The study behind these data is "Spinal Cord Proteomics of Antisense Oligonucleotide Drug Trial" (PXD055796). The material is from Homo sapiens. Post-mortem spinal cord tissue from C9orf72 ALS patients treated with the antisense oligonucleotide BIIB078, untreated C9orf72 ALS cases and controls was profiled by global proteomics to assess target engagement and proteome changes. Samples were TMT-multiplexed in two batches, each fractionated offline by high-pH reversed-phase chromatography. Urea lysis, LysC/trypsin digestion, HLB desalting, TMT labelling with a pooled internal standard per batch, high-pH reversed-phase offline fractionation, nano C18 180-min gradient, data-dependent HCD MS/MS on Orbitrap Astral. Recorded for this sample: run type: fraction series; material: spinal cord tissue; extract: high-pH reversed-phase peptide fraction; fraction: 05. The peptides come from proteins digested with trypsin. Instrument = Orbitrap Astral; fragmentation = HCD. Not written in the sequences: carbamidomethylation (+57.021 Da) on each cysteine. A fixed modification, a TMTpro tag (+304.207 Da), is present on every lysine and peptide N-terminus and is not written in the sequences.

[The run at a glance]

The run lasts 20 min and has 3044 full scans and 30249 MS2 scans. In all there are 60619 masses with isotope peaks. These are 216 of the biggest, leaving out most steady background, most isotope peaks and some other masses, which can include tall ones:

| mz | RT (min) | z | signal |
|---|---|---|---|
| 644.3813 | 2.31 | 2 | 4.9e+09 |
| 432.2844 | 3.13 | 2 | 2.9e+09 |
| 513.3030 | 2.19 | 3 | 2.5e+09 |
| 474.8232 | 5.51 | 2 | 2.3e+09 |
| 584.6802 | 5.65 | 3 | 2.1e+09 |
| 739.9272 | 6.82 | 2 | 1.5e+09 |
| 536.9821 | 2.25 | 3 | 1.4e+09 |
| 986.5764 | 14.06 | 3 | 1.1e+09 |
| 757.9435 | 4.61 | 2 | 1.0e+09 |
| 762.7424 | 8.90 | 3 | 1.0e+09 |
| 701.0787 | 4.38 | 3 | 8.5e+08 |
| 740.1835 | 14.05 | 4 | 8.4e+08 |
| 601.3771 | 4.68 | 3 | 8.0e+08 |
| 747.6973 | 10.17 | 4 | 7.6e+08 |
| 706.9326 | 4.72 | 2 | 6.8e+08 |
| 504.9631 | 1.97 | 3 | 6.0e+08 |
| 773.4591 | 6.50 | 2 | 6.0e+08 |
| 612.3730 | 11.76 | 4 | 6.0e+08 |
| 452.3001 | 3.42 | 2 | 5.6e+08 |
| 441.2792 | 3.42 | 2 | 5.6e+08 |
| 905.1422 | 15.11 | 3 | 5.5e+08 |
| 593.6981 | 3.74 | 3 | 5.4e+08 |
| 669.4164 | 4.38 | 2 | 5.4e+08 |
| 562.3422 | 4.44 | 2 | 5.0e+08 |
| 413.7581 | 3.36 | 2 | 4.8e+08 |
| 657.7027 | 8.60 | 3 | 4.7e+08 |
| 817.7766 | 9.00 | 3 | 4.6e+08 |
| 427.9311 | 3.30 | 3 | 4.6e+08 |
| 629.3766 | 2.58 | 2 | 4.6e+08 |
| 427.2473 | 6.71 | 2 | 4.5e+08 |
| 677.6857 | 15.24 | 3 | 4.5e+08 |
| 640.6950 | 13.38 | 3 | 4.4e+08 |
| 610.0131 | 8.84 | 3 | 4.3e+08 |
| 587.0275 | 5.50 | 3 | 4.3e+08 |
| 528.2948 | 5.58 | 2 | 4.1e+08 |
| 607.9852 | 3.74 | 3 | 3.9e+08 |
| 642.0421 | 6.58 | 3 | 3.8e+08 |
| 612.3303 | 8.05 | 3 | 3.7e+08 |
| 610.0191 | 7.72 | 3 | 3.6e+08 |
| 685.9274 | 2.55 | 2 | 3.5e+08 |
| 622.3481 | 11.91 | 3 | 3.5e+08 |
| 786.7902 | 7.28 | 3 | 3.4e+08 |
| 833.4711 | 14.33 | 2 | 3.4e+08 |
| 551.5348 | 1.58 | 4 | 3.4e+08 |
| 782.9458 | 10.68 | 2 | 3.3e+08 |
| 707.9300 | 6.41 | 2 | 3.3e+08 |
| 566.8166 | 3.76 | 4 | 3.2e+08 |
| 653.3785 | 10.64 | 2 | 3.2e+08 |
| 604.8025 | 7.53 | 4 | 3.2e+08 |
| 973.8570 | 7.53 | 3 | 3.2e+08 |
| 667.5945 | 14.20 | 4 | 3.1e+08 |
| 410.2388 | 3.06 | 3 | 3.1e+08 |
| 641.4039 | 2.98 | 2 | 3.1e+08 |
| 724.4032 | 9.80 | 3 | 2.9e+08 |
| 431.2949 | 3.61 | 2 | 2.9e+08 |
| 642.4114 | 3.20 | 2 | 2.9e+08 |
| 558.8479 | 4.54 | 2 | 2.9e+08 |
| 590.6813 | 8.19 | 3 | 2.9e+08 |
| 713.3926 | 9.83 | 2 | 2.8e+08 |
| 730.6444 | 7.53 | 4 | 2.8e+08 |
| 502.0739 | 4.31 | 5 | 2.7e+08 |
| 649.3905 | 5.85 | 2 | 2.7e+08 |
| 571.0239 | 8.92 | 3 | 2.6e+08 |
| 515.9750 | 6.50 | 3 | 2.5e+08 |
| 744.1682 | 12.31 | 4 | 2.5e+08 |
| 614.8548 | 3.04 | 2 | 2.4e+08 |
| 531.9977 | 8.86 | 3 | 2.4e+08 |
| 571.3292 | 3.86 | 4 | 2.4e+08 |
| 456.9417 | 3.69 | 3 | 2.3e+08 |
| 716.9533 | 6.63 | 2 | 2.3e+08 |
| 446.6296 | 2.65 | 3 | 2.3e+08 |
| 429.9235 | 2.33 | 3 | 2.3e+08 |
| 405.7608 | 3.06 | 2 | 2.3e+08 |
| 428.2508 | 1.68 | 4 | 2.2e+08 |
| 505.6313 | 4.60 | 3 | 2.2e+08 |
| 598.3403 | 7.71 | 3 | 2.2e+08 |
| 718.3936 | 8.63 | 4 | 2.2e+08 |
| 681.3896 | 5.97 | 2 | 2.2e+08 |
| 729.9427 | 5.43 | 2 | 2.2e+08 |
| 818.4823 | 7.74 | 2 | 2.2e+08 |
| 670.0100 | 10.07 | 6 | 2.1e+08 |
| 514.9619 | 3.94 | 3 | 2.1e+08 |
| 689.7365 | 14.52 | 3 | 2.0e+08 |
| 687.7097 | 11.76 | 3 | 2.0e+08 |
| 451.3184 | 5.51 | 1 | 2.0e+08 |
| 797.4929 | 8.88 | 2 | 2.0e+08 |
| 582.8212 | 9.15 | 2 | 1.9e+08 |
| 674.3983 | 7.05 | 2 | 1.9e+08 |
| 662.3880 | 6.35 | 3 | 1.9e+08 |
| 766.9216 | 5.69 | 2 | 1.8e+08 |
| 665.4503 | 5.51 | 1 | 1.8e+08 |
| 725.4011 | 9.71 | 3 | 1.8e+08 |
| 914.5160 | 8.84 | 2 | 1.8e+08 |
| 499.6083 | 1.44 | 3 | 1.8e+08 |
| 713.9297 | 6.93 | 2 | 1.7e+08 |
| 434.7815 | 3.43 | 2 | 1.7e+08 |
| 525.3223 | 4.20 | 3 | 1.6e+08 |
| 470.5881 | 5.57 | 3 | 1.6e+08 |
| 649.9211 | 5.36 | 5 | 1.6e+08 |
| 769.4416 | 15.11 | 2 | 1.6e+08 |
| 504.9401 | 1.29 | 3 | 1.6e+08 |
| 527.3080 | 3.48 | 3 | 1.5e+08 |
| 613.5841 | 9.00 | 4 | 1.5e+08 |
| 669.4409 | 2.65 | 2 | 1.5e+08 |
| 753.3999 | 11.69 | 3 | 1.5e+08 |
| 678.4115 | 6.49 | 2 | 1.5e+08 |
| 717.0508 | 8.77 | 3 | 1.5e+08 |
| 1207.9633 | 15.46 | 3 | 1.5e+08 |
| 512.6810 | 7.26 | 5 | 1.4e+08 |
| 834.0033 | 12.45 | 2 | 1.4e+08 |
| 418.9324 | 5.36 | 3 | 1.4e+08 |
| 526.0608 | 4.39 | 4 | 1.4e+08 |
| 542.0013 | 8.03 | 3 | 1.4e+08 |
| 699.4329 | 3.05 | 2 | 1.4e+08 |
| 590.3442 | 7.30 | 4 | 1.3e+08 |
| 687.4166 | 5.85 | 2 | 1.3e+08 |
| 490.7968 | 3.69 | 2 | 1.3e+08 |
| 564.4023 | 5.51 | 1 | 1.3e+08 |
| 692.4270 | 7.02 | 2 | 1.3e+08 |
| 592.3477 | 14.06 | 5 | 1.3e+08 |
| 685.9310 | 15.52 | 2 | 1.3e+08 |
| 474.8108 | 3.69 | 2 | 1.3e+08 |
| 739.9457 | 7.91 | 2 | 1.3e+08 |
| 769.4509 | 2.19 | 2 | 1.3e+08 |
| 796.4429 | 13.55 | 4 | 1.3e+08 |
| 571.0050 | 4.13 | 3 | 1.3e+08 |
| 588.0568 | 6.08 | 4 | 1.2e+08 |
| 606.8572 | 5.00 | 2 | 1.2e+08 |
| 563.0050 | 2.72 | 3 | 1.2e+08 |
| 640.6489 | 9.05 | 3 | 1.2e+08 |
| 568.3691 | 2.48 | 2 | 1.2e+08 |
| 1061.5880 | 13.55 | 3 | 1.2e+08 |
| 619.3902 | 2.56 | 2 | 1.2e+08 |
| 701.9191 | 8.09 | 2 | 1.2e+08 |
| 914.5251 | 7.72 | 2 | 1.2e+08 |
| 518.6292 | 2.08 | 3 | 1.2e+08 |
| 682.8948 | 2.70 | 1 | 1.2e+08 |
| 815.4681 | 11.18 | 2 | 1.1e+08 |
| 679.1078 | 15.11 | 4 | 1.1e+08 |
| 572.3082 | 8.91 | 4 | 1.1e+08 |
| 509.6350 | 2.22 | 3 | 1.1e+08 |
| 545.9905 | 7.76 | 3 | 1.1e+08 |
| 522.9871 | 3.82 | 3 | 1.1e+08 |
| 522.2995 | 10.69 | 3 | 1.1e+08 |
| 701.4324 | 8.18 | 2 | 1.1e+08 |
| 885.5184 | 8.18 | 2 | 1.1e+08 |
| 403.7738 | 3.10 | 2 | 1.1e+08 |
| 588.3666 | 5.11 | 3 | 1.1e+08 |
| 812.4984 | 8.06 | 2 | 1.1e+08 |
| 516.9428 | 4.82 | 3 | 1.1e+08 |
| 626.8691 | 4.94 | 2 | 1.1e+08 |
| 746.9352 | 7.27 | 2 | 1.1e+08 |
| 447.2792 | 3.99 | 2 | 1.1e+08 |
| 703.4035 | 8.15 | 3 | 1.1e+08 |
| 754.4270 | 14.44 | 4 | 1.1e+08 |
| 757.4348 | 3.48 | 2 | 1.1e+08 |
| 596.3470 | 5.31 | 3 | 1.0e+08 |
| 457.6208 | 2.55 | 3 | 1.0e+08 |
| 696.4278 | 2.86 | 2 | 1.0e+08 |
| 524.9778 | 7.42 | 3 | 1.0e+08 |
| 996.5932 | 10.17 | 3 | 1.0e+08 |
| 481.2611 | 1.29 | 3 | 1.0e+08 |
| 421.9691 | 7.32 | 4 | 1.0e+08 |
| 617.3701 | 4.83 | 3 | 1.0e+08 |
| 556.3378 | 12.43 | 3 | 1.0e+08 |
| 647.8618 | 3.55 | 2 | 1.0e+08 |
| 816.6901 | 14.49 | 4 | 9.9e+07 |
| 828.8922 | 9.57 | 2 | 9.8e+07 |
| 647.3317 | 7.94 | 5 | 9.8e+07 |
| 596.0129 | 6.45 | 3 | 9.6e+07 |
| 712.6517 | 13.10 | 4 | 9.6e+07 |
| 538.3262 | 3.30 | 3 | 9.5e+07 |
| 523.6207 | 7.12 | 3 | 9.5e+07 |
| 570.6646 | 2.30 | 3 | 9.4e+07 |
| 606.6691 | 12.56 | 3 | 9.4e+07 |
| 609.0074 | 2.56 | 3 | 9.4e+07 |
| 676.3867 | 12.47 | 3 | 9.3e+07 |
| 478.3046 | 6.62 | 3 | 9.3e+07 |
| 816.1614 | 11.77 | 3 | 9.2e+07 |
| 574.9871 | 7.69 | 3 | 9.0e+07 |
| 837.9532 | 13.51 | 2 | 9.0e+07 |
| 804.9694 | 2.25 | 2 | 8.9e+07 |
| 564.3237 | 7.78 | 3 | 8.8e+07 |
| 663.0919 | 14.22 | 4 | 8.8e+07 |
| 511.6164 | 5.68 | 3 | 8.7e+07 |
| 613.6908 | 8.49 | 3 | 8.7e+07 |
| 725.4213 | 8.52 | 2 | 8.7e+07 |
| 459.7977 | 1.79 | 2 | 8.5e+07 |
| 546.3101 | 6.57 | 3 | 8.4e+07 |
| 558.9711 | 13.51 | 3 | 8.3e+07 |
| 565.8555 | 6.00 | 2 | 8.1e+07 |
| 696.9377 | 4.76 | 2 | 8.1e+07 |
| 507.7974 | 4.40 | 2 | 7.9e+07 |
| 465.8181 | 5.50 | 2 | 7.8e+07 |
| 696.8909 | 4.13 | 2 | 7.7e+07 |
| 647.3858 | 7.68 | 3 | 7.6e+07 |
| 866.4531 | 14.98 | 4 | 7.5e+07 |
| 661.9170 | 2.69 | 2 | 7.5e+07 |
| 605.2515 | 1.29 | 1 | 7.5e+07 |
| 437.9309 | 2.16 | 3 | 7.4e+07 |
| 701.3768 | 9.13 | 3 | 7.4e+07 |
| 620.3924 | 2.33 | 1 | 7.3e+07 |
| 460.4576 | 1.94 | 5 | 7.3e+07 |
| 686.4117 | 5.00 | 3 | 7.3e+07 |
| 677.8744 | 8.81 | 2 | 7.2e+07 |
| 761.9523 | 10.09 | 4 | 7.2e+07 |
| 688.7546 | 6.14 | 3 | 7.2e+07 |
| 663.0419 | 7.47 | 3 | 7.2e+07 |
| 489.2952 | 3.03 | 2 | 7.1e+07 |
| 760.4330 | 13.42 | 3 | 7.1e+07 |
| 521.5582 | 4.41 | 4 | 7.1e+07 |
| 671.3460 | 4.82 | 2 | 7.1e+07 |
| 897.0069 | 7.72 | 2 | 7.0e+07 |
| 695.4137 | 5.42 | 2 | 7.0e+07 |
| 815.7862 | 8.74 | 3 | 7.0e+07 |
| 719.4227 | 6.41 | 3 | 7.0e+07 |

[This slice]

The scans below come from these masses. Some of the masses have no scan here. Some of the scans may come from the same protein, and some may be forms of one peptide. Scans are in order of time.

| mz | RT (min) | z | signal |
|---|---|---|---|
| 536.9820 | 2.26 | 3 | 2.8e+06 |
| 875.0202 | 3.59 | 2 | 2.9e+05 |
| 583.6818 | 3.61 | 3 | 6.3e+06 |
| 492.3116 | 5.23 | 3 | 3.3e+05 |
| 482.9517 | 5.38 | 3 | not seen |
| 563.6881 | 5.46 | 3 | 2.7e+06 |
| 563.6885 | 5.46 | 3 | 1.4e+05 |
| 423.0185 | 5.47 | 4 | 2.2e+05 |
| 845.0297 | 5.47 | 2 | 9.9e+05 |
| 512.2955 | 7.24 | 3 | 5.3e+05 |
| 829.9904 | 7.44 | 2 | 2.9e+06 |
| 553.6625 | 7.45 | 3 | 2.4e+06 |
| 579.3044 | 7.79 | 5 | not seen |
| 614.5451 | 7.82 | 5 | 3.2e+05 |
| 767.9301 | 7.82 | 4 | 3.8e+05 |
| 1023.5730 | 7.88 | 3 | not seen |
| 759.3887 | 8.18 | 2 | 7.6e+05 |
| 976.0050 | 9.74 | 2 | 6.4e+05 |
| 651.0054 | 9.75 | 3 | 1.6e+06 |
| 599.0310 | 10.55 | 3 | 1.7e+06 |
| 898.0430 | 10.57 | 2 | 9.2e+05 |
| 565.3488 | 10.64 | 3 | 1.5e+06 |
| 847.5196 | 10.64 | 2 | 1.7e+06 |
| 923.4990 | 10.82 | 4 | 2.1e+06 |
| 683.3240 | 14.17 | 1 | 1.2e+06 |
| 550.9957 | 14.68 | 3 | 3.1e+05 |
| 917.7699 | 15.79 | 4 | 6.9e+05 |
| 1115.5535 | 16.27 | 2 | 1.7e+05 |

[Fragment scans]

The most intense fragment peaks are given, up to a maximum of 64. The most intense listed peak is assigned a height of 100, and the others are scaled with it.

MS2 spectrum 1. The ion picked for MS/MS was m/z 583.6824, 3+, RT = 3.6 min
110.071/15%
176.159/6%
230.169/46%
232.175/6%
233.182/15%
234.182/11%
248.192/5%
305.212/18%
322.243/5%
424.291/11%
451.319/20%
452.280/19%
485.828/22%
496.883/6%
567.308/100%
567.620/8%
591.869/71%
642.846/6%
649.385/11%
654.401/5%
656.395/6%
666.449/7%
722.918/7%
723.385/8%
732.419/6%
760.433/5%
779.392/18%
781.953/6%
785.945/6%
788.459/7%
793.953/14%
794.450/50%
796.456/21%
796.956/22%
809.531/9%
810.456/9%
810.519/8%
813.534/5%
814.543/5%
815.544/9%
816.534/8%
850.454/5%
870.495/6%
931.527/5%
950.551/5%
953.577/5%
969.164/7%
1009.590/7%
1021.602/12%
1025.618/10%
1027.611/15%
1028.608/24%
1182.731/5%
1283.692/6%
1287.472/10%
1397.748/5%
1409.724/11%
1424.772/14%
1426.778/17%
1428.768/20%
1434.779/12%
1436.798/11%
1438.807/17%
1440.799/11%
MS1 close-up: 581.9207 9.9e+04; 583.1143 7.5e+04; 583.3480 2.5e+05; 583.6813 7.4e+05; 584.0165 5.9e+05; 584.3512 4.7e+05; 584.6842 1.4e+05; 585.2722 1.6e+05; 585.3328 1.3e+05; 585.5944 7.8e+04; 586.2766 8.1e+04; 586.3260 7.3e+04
What each peak is: y1 +K 451.319 | y3 2+ +SK 485.828 | y5 +PD 1182.731 | y5 2+ 591.869 | y6 2+ +D 649.385 | b1 +F 452.280 | b2 +D 567.308 | b4 +PD 779.392 | a1 424.291 | internal-PDSK 732.419 | cleaved tag 305.212
ID: FDPDSKK
Assignment confidence: 0.90
Protein: Endoplasmic reticulum junction formation protein lunapark (LNPK, Q9C0E8)

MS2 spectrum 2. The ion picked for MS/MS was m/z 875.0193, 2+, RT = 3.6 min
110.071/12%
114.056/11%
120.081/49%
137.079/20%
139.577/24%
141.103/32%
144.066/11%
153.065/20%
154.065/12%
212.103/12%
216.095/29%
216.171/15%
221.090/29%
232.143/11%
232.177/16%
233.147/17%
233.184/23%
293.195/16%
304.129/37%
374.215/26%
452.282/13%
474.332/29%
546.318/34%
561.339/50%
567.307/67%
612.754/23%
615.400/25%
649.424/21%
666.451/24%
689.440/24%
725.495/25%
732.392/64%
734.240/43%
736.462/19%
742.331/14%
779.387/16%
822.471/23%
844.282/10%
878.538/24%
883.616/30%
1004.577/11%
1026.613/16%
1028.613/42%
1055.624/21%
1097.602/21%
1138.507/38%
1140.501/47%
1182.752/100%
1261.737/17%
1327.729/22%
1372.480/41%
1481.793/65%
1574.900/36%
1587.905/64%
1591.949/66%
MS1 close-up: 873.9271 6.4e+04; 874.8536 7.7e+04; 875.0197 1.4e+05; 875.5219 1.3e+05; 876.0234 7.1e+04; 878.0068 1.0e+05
The same neutral mass as scan 1, in a different charge state and at about the same time. The peaks in common include that scan's b1, b2 and b4.
What each peak is: y2 +KK 883.616 | b1 +F 452.282 | b2 +D 567.307 | b4 +PD 779.387 | imm F 120.081
ID: FDPDSKK
Assignment confidence: 0.90
Protein: Endoplasmic reticulum junction formation protein lunapark (LNPK, Q9C0E8)

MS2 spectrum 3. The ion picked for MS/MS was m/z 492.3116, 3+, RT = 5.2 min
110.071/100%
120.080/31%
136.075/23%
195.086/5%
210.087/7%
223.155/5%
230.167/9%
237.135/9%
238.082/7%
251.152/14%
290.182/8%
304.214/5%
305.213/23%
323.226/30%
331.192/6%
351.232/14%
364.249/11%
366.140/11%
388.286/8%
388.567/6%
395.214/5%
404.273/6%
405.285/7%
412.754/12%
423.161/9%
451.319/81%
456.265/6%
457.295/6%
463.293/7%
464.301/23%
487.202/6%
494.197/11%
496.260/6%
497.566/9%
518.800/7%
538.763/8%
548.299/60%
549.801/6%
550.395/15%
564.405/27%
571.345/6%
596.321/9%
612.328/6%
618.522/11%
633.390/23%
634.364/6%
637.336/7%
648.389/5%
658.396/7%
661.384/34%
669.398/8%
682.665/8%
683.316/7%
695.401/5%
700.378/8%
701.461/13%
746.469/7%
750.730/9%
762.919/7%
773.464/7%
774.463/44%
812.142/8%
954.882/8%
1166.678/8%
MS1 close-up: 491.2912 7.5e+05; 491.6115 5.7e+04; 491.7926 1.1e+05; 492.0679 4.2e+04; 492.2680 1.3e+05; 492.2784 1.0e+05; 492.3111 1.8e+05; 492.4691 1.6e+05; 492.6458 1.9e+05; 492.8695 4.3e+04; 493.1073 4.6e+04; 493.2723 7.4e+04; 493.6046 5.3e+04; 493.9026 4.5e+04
What each peak is: y1 +K 451.319 | y2 +L 564.405 | y3 +H 701.461 | y3 2+ 351.232 | b2 +NE 548.299 | b3 +I 661.384 | b4 +L 774.463 | b5 2+ +H 456.265 | a3 633.390 | a4 746.469 | internal-LH-CO 223.155 | internal-LH 251.152 | imm H 110.071 | cleaved tag 305.213
ID: NEILHLK
Assignment confidence: 0.45
Other possibilities: NELLHLK (0.45)
I/L variants: identical fragment masses.
Protein: Cation channel sperm-associated targeting subunit tau (C2CD6, Q53TS8) (or a close relative)

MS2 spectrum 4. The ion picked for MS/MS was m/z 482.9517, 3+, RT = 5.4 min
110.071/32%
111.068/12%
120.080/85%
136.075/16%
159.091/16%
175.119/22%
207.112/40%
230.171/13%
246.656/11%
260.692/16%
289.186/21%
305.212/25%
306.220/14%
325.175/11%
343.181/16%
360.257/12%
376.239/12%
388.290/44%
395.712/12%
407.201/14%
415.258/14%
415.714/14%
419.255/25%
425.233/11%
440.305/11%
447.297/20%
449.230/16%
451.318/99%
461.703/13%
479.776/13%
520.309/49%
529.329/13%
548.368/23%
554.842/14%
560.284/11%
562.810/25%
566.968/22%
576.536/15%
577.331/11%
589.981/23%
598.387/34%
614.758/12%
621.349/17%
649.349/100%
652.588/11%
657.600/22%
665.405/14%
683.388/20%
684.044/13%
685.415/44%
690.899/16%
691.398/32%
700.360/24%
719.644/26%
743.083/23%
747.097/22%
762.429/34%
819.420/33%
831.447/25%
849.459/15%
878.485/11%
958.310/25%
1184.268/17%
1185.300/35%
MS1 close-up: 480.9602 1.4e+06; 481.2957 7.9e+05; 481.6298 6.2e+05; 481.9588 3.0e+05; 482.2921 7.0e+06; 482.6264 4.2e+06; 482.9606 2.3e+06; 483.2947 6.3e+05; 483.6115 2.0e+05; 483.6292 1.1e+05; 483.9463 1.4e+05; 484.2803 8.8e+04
What each peak is: y1 +K 451.318 | y2 +F 598.387 | y3 +S 685.415 | b1 +N 419.255 | b2 +T 520.309 | b3 +E 649.349 | b4 +I 762.429 | b5 +S 849.459 | b5-H2O 831.447 | a3 621.349 | imm F 120.080 | cleaved tag 305.212
ID: NTEISFK
Assignment confidence: 0.99
Protein: Fatty acid-binding protein, heart (FABP3, P05413) (or a close relative)

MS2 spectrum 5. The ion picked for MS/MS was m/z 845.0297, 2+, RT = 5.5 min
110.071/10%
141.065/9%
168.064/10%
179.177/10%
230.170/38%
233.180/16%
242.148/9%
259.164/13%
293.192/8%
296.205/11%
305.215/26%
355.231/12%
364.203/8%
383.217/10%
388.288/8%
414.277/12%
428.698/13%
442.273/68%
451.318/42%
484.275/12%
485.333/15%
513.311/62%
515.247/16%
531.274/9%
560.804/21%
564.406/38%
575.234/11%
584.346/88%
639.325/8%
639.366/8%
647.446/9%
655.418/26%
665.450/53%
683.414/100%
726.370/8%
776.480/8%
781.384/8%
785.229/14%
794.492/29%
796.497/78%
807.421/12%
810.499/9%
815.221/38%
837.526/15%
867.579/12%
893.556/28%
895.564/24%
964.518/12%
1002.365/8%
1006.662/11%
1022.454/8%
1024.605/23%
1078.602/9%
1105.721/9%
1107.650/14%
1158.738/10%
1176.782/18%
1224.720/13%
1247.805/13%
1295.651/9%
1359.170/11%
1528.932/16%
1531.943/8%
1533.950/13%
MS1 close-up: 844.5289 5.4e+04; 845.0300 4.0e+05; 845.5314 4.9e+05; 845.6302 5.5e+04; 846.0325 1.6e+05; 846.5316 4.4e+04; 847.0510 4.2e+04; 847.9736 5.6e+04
What each peak is: y1 +K 451.318 | y2 +I 564.406 | y3 +T 665.450 | y4 +E 794.492 | y5 +V 893.556 | y7 +VL 1105.721 | y9 +AA 1247.805 | b1 +H 442.273 | b2 +A 513.311 | b3 +A 584.346 | b4 +V 683.414 | b5 +L 796.497 | b6 +V 895.564 | b7 +E 1024.605 | y3-H2O 647.446 | y4-H2O 776.480 | y8-H2O 1158.738 | b8-H2O 1107.650 | a1 414.277 | a4 655.418 | internal-AAV 242.148 | internal-AAVL 355.231 | imm H 110.071 | cleaved tag 305.215
ID: HAAVLVETIK
Assignment confidence: 0.99
Protein: Isoform 3 of CLIP-associating protein 2 (CLASP2, O75122-3) (or a close relative)

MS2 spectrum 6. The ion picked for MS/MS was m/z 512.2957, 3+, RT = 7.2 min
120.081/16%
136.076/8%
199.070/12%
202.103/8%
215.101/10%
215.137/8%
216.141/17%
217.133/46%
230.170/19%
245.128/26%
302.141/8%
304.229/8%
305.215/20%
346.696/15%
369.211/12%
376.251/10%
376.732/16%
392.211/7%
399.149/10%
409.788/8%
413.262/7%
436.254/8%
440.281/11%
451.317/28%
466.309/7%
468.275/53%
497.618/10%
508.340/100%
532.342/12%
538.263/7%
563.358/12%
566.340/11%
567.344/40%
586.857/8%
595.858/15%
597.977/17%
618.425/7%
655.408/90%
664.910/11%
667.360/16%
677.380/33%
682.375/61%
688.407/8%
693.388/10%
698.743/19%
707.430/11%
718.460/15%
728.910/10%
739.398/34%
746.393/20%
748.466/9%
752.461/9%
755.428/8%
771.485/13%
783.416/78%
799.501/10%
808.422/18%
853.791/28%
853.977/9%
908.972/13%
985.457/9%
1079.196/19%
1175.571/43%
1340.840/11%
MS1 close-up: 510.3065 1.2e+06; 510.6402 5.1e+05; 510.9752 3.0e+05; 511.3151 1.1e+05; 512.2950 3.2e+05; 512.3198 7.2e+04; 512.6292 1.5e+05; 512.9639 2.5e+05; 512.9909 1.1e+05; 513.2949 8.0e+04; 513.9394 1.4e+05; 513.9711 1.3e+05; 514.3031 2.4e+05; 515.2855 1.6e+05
What each peak is: y1 +K 451.317 | y2 +G 508.340 | y3 +F 655.408 | y4 +P 752.461 | y4 2+ 376.732 | b1 +Y 468.275 | b2 +V 567.344 | b3 +D 682.375 | b4 +T 783.416 | a1 440.281 | internal-VD 215.101 | internal-PF-CO 217.133 | internal-PF 245.128 | imm F 120.081 | imm Y 136.076 | cleaved tag 305.215
ID: YVDTPFGK
Assignment confidence: 0.99
Protein: S-methyl-5'-thioadenosine phosphorylase (MTAP, Q13126)

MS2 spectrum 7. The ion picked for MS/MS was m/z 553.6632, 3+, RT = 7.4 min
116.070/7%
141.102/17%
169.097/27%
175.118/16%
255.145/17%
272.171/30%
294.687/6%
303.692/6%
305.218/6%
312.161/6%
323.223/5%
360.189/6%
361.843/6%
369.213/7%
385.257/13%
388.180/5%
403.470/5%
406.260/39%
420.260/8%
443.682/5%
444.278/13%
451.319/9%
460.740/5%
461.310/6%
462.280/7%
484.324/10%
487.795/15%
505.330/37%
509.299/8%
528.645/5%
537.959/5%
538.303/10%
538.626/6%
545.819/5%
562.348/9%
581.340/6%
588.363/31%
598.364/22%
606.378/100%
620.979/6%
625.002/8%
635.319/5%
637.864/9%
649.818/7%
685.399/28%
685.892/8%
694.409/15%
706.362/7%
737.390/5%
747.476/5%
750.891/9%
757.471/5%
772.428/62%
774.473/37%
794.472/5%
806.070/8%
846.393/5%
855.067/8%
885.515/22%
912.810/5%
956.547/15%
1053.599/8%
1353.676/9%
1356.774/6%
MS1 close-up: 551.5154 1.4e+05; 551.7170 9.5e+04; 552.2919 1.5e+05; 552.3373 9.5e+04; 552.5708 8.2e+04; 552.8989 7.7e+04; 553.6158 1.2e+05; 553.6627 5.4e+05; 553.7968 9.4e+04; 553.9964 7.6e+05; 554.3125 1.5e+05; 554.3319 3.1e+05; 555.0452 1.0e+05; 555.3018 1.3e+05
What each peak is: y1 +R 175.118 | y2 +P 272.171 | y3 +L 385.257 | y4 +V 484.324 | y5 +N 598.364 | y6 +S 685.399 | y7 +S 772.428 | y8 +L 885.515 | y9 +A 956.547 | y10 +P 1053.599 | b1 +T 406.260 | b2 +V 505.330 | b3 +T 606.378 | b5 +PA 774.473 | y2-NH3 255.145 | y5-NH3 581.340 | b3-H2O 588.363 | internal-PA-CO 141.102 | internal-PA 169.097 | internal-VTPA 369.213 | internal-SSNV 388.180
ID: TVTPALSSNVLPR
Assignment confidence: 0.99
Protein: Endoplasmic reticulum junction formation protein lunapark (LNPK, Q9C0E8)

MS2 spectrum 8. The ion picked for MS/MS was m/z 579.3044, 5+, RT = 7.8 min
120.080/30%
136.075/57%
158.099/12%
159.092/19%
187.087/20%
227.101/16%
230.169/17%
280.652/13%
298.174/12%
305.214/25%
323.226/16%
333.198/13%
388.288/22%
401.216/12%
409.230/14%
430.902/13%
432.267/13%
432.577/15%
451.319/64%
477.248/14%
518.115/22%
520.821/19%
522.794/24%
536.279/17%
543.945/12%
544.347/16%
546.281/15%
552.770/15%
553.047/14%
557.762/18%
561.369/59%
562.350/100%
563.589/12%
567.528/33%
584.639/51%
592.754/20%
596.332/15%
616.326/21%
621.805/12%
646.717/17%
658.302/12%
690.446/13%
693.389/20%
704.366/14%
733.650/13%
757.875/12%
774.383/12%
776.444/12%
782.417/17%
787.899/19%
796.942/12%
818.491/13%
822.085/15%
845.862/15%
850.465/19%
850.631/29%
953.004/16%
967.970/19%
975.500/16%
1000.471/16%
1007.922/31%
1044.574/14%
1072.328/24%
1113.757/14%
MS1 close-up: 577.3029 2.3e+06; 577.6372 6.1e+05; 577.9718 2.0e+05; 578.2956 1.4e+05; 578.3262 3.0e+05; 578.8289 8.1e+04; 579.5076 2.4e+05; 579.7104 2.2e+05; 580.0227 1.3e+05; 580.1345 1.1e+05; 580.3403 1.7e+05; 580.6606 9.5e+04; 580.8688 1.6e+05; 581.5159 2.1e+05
What each peak is: no ion series assigned
ID: none found

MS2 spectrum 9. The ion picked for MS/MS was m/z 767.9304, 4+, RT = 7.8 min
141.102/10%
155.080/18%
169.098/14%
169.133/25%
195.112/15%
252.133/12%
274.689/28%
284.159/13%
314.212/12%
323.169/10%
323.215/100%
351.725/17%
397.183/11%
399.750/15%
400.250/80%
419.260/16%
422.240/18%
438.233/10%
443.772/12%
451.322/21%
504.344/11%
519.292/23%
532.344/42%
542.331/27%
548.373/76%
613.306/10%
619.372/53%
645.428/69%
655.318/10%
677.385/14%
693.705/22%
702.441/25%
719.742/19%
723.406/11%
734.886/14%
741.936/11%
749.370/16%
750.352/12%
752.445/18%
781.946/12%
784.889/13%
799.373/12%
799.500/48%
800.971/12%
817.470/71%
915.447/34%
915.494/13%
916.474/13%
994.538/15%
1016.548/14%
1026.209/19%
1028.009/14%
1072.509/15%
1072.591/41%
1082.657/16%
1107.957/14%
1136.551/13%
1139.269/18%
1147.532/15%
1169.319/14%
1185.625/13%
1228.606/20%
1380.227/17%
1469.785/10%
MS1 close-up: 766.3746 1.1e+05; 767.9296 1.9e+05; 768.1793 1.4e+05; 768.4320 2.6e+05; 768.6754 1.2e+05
What each peak is: y1 +K 451.322 | y2 +P 548.373 | y2 2+ 274.689 | y3 +P 645.428 | y3 2+ 323.215 | y4 +G 702.441 | y4 2+ 351.725 | y5 +P 799.500 | y5 2+ 400.250 | y6 2+ +S 443.772 | y8 +PV 1082.657 | y12 2+ 752.445 | y13 2+ +P 800.971 | b1 +N 419.260 | b2 +L 532.344 | b3 +S 619.372 | b5 +PT 817.470 | b8 +PAS 1072.591 | a2 504.344 | internal-PA-CO 141.102 | internal-GP 155.080 | internal-PA 169.098 | internal-PP 195.112 | internal-GPP 252.133 | internal-PVS 284.159 | internal-PPQ 323.169 | internal-PNQG 397.183 | internal-PPQV 422.240 | internal-PVSPG 438.233 | internal-PPPQV 519.292
ID: NLSPTPASPNQGPPPQVPVSPGPPK
Assignment confidence: 0.99
Protein: Endoplasmic reticulum junction formation protein lunapark (LNPK, Q9C0E8)

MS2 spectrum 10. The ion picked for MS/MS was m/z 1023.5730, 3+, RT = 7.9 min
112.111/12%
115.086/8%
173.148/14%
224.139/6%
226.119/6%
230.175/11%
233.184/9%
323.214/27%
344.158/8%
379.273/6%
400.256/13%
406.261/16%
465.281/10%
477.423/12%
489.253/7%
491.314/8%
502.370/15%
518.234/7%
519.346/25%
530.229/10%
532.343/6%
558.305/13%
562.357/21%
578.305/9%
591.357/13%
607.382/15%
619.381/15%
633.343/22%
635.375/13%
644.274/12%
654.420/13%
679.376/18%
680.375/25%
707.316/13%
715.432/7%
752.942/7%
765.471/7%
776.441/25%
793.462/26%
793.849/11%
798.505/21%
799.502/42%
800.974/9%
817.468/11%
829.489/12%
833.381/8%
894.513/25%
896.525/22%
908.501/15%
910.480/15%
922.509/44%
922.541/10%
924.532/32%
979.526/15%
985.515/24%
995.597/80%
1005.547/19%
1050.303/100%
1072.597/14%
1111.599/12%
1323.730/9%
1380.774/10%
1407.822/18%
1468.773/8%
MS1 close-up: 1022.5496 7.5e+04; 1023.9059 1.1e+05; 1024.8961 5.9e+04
The same neutral mass as scan 9, at another charge and at about the same time. Shared peaks include that scan's b2, b3, b5, b8, y3 2+, y5, y5 2+ and y13 2+.
What each peak is: y3 2+ +PPK 323.214 | y5 +PG 799.502 | y5 2+ 400.256 | y9 2+ 591.357 | y13 2+ 800.974 | y14 2+ +G 829.489 | b2 +NL 532.343 | b3 +S 619.381 | b5 +PT 817.468 | b8 +PAS 1072.597 | b12 1468.773 | b6-H2O 896.525
ID: NLSPTPASPNQGPPPQVPVSPGPPK
Assignment confidence: 0.90
Protein: Endoplasmic reticulum junction formation protein lunapark (LNPK, Q9C0E8)

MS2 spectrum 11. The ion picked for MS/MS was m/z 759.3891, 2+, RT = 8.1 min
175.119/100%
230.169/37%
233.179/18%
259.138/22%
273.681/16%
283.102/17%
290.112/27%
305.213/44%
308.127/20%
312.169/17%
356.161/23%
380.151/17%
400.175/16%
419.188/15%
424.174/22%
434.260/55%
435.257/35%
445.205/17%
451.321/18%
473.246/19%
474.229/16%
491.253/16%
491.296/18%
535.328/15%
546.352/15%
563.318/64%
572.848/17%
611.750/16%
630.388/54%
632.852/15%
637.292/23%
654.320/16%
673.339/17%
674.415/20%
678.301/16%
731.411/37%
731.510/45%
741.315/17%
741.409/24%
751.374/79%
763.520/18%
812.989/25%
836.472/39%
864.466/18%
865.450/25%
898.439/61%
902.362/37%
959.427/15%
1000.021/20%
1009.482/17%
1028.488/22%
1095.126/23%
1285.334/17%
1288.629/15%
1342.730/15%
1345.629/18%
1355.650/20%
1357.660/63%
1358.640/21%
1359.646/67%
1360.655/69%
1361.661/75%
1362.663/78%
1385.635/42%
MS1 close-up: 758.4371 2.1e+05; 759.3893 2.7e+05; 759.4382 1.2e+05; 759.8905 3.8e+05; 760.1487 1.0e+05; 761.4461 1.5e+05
What each peak is: y1 +R 175.119 | y5 491.253 | y6 +Y 654.320 | y8 +MI 898.439 | b1 +W 491.296 | b3 +EM 751.374 | b4 +I 864.466 | y2-NH3 259.138 | y5-H2O 473.246 | y5-NH3 474.229 | y6-NH3 637.292 | y9-H2O 1009.482 | cleaved tag 305.213
ID: WEMIYSGATR
Assignment confidence: 0.99
Protein: Fibronectin type-III domain-containing protein 3A (FNDC3A, Q9Y2H6)

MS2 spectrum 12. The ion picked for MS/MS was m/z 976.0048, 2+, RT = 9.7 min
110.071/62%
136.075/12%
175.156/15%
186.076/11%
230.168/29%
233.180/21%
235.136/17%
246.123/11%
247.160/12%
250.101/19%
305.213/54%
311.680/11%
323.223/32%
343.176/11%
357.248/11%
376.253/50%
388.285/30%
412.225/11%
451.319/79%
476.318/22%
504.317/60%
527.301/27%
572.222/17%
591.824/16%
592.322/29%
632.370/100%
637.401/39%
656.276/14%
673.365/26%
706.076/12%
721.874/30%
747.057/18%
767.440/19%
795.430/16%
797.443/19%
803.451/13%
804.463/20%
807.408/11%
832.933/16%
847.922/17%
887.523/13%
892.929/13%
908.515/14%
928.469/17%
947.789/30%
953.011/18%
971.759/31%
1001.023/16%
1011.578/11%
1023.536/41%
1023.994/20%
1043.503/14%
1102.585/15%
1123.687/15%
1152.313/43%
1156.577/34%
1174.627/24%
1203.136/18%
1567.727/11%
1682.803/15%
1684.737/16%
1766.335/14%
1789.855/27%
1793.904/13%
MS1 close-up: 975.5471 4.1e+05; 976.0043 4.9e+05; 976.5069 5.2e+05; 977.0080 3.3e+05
What each peak is: y1 +K 451.319 | y2 +W 637.401 | y3 +C 797.443 | y4 +M 928.469 | y5 +D 1043.503 | y6 +L 1156.577 | b1 +A 376.253 | b2 +Q 504.317 | b3 +Q 632.370 | b4 +Y 795.430 | b5 +L 908.515 | b6 +D 1023.536 | a2 476.318 | a4 767.440 | imm Y 136.075 | cleaved tag 305.213
ID: AQQYLDMCWK
Assignment confidence: 0.99
Protein: Formin-binding protein 1-like (FNBP1L, Q5T0N5)

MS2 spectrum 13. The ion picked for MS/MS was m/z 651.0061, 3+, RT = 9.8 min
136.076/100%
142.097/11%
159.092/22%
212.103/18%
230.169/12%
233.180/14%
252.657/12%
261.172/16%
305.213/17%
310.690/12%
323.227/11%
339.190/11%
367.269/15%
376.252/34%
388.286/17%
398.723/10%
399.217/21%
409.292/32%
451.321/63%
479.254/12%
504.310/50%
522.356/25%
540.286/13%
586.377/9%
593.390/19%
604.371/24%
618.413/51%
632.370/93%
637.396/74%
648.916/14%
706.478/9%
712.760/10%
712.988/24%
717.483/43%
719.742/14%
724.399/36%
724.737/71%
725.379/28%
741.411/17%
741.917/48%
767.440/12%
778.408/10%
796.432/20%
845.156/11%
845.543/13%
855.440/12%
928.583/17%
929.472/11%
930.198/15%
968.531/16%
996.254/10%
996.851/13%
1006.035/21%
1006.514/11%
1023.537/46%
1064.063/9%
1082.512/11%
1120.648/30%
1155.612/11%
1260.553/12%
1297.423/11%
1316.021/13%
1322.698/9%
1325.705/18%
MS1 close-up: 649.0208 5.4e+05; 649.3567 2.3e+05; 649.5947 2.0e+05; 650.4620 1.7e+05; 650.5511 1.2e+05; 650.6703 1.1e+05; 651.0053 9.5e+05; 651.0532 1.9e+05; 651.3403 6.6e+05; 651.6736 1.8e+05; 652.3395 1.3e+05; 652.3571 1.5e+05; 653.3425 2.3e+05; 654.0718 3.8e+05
The same neutral mass as scan 12, in a different charge state and at about the same time. The peaks in common include that scan's b1, b2, b3, b6, y1 and y2.
What each peak is: y1 +K 451.321 | y2 +W 637.396 | y3 2+ +C 399.217 | b1 +A 376.252 | b2 +Q 504.310 | b3 +Q 632.370 | b6 +YLD 1023.537 | y2-NH3 2+ 310.690 | b4-NH3 778.408 | b6-NH3 1006.514 | a3 604.371 | imm Y 136.076 | imm W 159.092 | cleaved tag 305.213
ID: AQQYLDMCWK
Assignment confidence: 0.99
Protein: Formin-binding protein 1-like (FNBP1L, Q5T0N5)

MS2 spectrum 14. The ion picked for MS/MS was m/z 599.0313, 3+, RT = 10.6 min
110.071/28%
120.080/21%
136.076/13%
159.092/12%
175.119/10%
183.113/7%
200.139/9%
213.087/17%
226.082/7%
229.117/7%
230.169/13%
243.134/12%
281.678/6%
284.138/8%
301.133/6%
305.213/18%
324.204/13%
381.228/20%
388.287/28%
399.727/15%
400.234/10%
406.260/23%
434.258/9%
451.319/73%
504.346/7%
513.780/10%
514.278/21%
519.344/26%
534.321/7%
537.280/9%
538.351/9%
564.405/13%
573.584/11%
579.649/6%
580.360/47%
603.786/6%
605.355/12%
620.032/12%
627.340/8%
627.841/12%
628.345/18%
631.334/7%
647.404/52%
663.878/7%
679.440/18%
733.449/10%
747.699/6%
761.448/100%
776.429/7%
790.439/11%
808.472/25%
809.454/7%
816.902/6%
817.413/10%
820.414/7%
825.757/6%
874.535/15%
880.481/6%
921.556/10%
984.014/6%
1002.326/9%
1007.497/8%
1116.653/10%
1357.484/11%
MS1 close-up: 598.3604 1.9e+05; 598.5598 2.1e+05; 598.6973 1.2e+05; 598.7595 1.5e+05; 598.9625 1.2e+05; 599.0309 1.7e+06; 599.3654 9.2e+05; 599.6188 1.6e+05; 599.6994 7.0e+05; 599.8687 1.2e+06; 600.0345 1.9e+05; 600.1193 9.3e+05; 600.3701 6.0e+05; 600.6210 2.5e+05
What each peak is: y1 +K 451.319 | y2 +E 580.360 | y3 +V 679.440 | y4 +E 808.472 | y5 +L 921.556 | b1 +T 406.260 | b2 +L 519.344 | b3 +Q 647.404 | b4 +N 761.448 | b5 +I 874.535 | b7 +LE 1116.653 | y2-H2O 2+ 281.678 | a4 733.449 | internal-EV 229.117 | internal-LE 243.134 | cleaved tag 305.213
ID: TLQNILEVEK
Assignment confidence: 0.99
Protein: Glycolipid transfer protein (GLTP, Q9NZD2)

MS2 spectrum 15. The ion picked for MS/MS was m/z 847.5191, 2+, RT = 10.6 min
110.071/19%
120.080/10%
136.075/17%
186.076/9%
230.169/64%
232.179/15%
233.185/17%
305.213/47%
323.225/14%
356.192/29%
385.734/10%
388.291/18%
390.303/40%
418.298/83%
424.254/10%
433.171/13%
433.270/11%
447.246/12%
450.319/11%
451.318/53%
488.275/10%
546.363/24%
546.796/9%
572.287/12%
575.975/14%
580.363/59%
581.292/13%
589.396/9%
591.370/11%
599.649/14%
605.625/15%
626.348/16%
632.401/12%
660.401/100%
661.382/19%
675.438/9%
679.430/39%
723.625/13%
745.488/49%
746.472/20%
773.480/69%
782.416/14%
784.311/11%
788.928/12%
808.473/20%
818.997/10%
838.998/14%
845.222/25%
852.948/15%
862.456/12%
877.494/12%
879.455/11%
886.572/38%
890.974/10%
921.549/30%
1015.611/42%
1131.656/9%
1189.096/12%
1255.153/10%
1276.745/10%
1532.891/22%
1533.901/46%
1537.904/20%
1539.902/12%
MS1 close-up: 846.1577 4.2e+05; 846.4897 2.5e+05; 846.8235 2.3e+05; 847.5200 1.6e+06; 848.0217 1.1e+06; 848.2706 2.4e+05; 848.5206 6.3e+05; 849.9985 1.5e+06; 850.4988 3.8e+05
Relative to scan 14, the neutral mass is about 101.05 Da lighter. Recurring here: scan 14's y1, y2, y3, y4 and y5. Moved by the same mass: scan 14's b2 to 418.298 (b1 here), b3 to 546.363 (b2 here), b4 to 660.401 (b3 here), b5 to 773.480 (b4 here), b7 to 1015.611 (b6 here).
What each peak is: y1 +K 451.318 | y2 +E 580.363 | y3 +V 679.430 | y4 +E 808.473 | y5 +L 921.549 | y8 +QNI 1276.745 | b1 +L 418.298 | b2 +Q 546.363 | b3 +N 660.401 | b4 +I 773.480 | b5 +L 886.572 | b6 +E 1015.611 | y7-NH3 1131.656 | a1 390.303 | a3 632.401 | a4 745.488 | precursor-NH3 2+ 838.998 | internal-QNI 356.192 | cleaved tag 305.213
ID: LQNILEVEK
Assignment confidence: 0.99
Protein: Glycolipid transfer protein (GLTP, Q9NZD2)

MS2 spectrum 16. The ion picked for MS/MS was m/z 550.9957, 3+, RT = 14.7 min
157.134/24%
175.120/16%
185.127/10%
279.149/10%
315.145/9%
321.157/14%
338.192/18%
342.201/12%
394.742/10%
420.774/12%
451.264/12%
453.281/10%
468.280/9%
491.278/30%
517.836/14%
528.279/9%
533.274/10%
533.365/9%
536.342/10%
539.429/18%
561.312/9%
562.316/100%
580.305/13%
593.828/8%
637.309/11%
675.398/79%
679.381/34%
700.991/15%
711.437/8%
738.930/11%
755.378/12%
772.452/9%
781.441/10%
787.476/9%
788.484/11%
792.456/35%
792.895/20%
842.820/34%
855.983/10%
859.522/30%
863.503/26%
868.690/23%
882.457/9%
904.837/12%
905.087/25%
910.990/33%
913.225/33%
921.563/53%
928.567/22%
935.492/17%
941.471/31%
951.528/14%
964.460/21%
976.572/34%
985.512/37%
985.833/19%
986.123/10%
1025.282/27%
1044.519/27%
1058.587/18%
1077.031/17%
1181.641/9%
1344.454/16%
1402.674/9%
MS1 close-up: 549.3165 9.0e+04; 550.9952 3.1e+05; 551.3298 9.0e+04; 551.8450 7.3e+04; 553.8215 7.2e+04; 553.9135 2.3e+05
What each peak is: y1 +R 175.120 | y3 +IY 451.264 | y4 +E 580.305 | y5 +V 679.381 | y6 +I 792.456 | y7 +A 863.503 | y8 +L 976.572 | b2 +DA 491.278 | b3 +A 562.316 | b4 +I 675.398 | b5 +L 788.484 | b6 +A 859.522 | y2-NH3 321.157 | y9-H2O 2+ 536.342 | internal-IVE 342.201
ID: DAAILAIVEIYR
Assignment confidence: 0.99
Protein: Isoform 3 of CLIP-associating protein 2 (CLASP2, O75122-3)

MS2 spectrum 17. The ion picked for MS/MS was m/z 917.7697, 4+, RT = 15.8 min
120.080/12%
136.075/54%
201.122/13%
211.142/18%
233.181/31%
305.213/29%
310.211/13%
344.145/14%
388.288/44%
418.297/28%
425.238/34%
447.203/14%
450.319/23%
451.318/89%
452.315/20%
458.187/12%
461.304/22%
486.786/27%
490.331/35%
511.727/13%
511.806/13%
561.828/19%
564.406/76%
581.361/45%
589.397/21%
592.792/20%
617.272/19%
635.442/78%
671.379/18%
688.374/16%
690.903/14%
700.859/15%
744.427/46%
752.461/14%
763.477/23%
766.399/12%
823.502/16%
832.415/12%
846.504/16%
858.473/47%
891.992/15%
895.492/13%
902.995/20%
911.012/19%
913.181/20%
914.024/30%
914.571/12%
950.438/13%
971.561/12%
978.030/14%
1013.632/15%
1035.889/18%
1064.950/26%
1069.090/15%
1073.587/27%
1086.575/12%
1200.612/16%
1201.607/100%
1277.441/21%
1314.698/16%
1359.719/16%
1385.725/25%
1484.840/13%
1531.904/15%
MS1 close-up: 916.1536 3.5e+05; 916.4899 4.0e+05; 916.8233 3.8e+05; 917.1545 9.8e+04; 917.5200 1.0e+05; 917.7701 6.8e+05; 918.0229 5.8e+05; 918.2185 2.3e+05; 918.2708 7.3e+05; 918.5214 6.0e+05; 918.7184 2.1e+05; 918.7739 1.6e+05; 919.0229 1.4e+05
What each peak is: y1 +K 451.318 | y2 +L 564.406 | y3 +A 635.442 | y11 1531.904 | b1 +L 418.297 | b2 +Y 581.361 | b3 +Y 744.427 | b4 +N 858.473 | b5 +L 971.561 | b6 +D 1086.575 | b7 +D 1201.607 | b8 +I 1314.698 | b9 +A 1385.725 | b13 2+ 1069.090 | internal-PL 211.142 | internal-PLV 310.211 | internal-LDD 344.145 | internal-PLVD 425.238 | internal-NLDD 458.187 | internal-GK 490.331 | internal-VGK 589.397 | internal-YVGK 752.461 | imm Y 136.075 | cleaved tag 305.213
ID: LYYNLDDIAYVGKPLVDIETEALK
Assignment confidence: 0.99
Protein: Lipoamide acyltransferase component of branched-chain alpha-keto acid dehydrogenase complex, mitochondrial (DBT, P11182)

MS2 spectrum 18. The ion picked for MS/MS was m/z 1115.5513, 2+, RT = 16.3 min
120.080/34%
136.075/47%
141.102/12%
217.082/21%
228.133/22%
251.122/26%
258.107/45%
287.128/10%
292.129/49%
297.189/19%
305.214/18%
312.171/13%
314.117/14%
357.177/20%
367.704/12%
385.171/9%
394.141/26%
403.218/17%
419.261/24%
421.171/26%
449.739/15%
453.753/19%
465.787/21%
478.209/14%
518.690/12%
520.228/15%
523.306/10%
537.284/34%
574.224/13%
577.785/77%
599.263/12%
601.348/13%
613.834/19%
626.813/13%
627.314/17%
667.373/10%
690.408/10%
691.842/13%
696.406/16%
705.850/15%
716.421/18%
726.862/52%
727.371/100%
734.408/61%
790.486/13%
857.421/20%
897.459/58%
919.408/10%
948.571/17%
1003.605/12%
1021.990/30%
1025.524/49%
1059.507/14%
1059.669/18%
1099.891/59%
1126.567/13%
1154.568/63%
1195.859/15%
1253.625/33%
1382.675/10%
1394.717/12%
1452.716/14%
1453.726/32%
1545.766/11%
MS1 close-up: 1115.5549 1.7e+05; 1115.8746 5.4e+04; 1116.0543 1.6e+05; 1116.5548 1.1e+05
What each peak is: no ion series assigned
ID: no reliable match

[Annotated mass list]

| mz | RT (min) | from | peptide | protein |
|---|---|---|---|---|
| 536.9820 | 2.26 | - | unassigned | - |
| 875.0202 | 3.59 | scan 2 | FDPDSKK | LNPK |
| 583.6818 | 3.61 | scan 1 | FDPDSKK | LNPK |
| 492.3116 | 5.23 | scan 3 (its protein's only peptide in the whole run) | NEILHLK (I or L uncertain) | C2CD6 (or a close relative) (rests on one peptide) |
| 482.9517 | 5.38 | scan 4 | NTEISFK | FABP3 (or a close relative) |
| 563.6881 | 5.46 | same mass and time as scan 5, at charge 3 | HAAVLVETIK | CLASP2 (or a close relative) |
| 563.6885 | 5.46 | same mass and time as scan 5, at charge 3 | HAAVLVETIK | CLASP2 (or a close relative) |
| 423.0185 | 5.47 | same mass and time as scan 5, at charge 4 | HAAVLVETIK | CLASP2 (or a close relative) |
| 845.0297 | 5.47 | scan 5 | HAAVLVETIK | CLASP2 (or a close relative) |
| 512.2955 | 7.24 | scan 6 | YVDTPFGK | MTAP |
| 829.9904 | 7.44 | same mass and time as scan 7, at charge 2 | TVTPALSSNVLPR | LNPK |
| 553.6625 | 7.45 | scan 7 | TVTPALSSNVLPR | LNPK |
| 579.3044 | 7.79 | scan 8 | unassigned | - |
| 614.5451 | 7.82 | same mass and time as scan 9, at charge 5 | NLSPTPASPNQGPPPQVPVSPGPPK | LNPK |
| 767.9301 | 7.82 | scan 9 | NLSPTPASPNQGPPPQVPVSPGPPK | LNPK |
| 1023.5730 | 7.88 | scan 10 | NLSPTPASPNQGPPPQVPVSPGPPK | LNPK |
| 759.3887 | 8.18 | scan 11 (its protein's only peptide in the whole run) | WEMIYSGATR | FNDC3A (rests on one peptide) |
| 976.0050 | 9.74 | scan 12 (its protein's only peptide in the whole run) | AQQYLDMCWK | FNBP1L (rests on one peptide) |
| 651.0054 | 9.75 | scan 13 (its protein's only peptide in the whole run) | AQQYLDMCWK | FNBP1L (rests on one peptide) |
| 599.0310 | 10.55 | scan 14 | TLQNILEVEK | GLTP |
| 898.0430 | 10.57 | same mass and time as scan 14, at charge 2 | TLQNILEVEK | GLTP |
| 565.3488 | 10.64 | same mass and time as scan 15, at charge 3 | LQNILEVEK | GLTP |
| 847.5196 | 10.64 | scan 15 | LQNILEVEK | GLTP |
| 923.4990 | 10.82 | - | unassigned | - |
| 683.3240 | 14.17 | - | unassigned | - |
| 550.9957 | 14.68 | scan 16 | DAAILAIVEIYR | CLASP2 |
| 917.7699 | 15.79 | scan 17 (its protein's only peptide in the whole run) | LYYNLDDIAYVGKPLVDIETEALK | DBT (rests on one peptide) |
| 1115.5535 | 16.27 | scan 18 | unassigned | - |

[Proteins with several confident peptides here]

- Scans 1, 2, 7, 9 and 10: 3 peptides of Endoplasmic reticulum junction formation protein lunapark (LNPK, Q9C0E8). These scans cover residues 139-145, 175-199 and 211-223 of its 428 residues.
- Scans 5 and 16: 2 peptides of Isoform 3 of CLIP-associating protein 2 (CLASP2, O75122-3). These scans cover residues 185-196 and 485-494 of its 1515 residues. 1 of the peptides could also come from a close relative.
- Scans 14 and 15: 2 peptides of Glycolipid transfer protein (GLTP, Q9NZD2). These scans cover residues 69-78 of its 209 residues.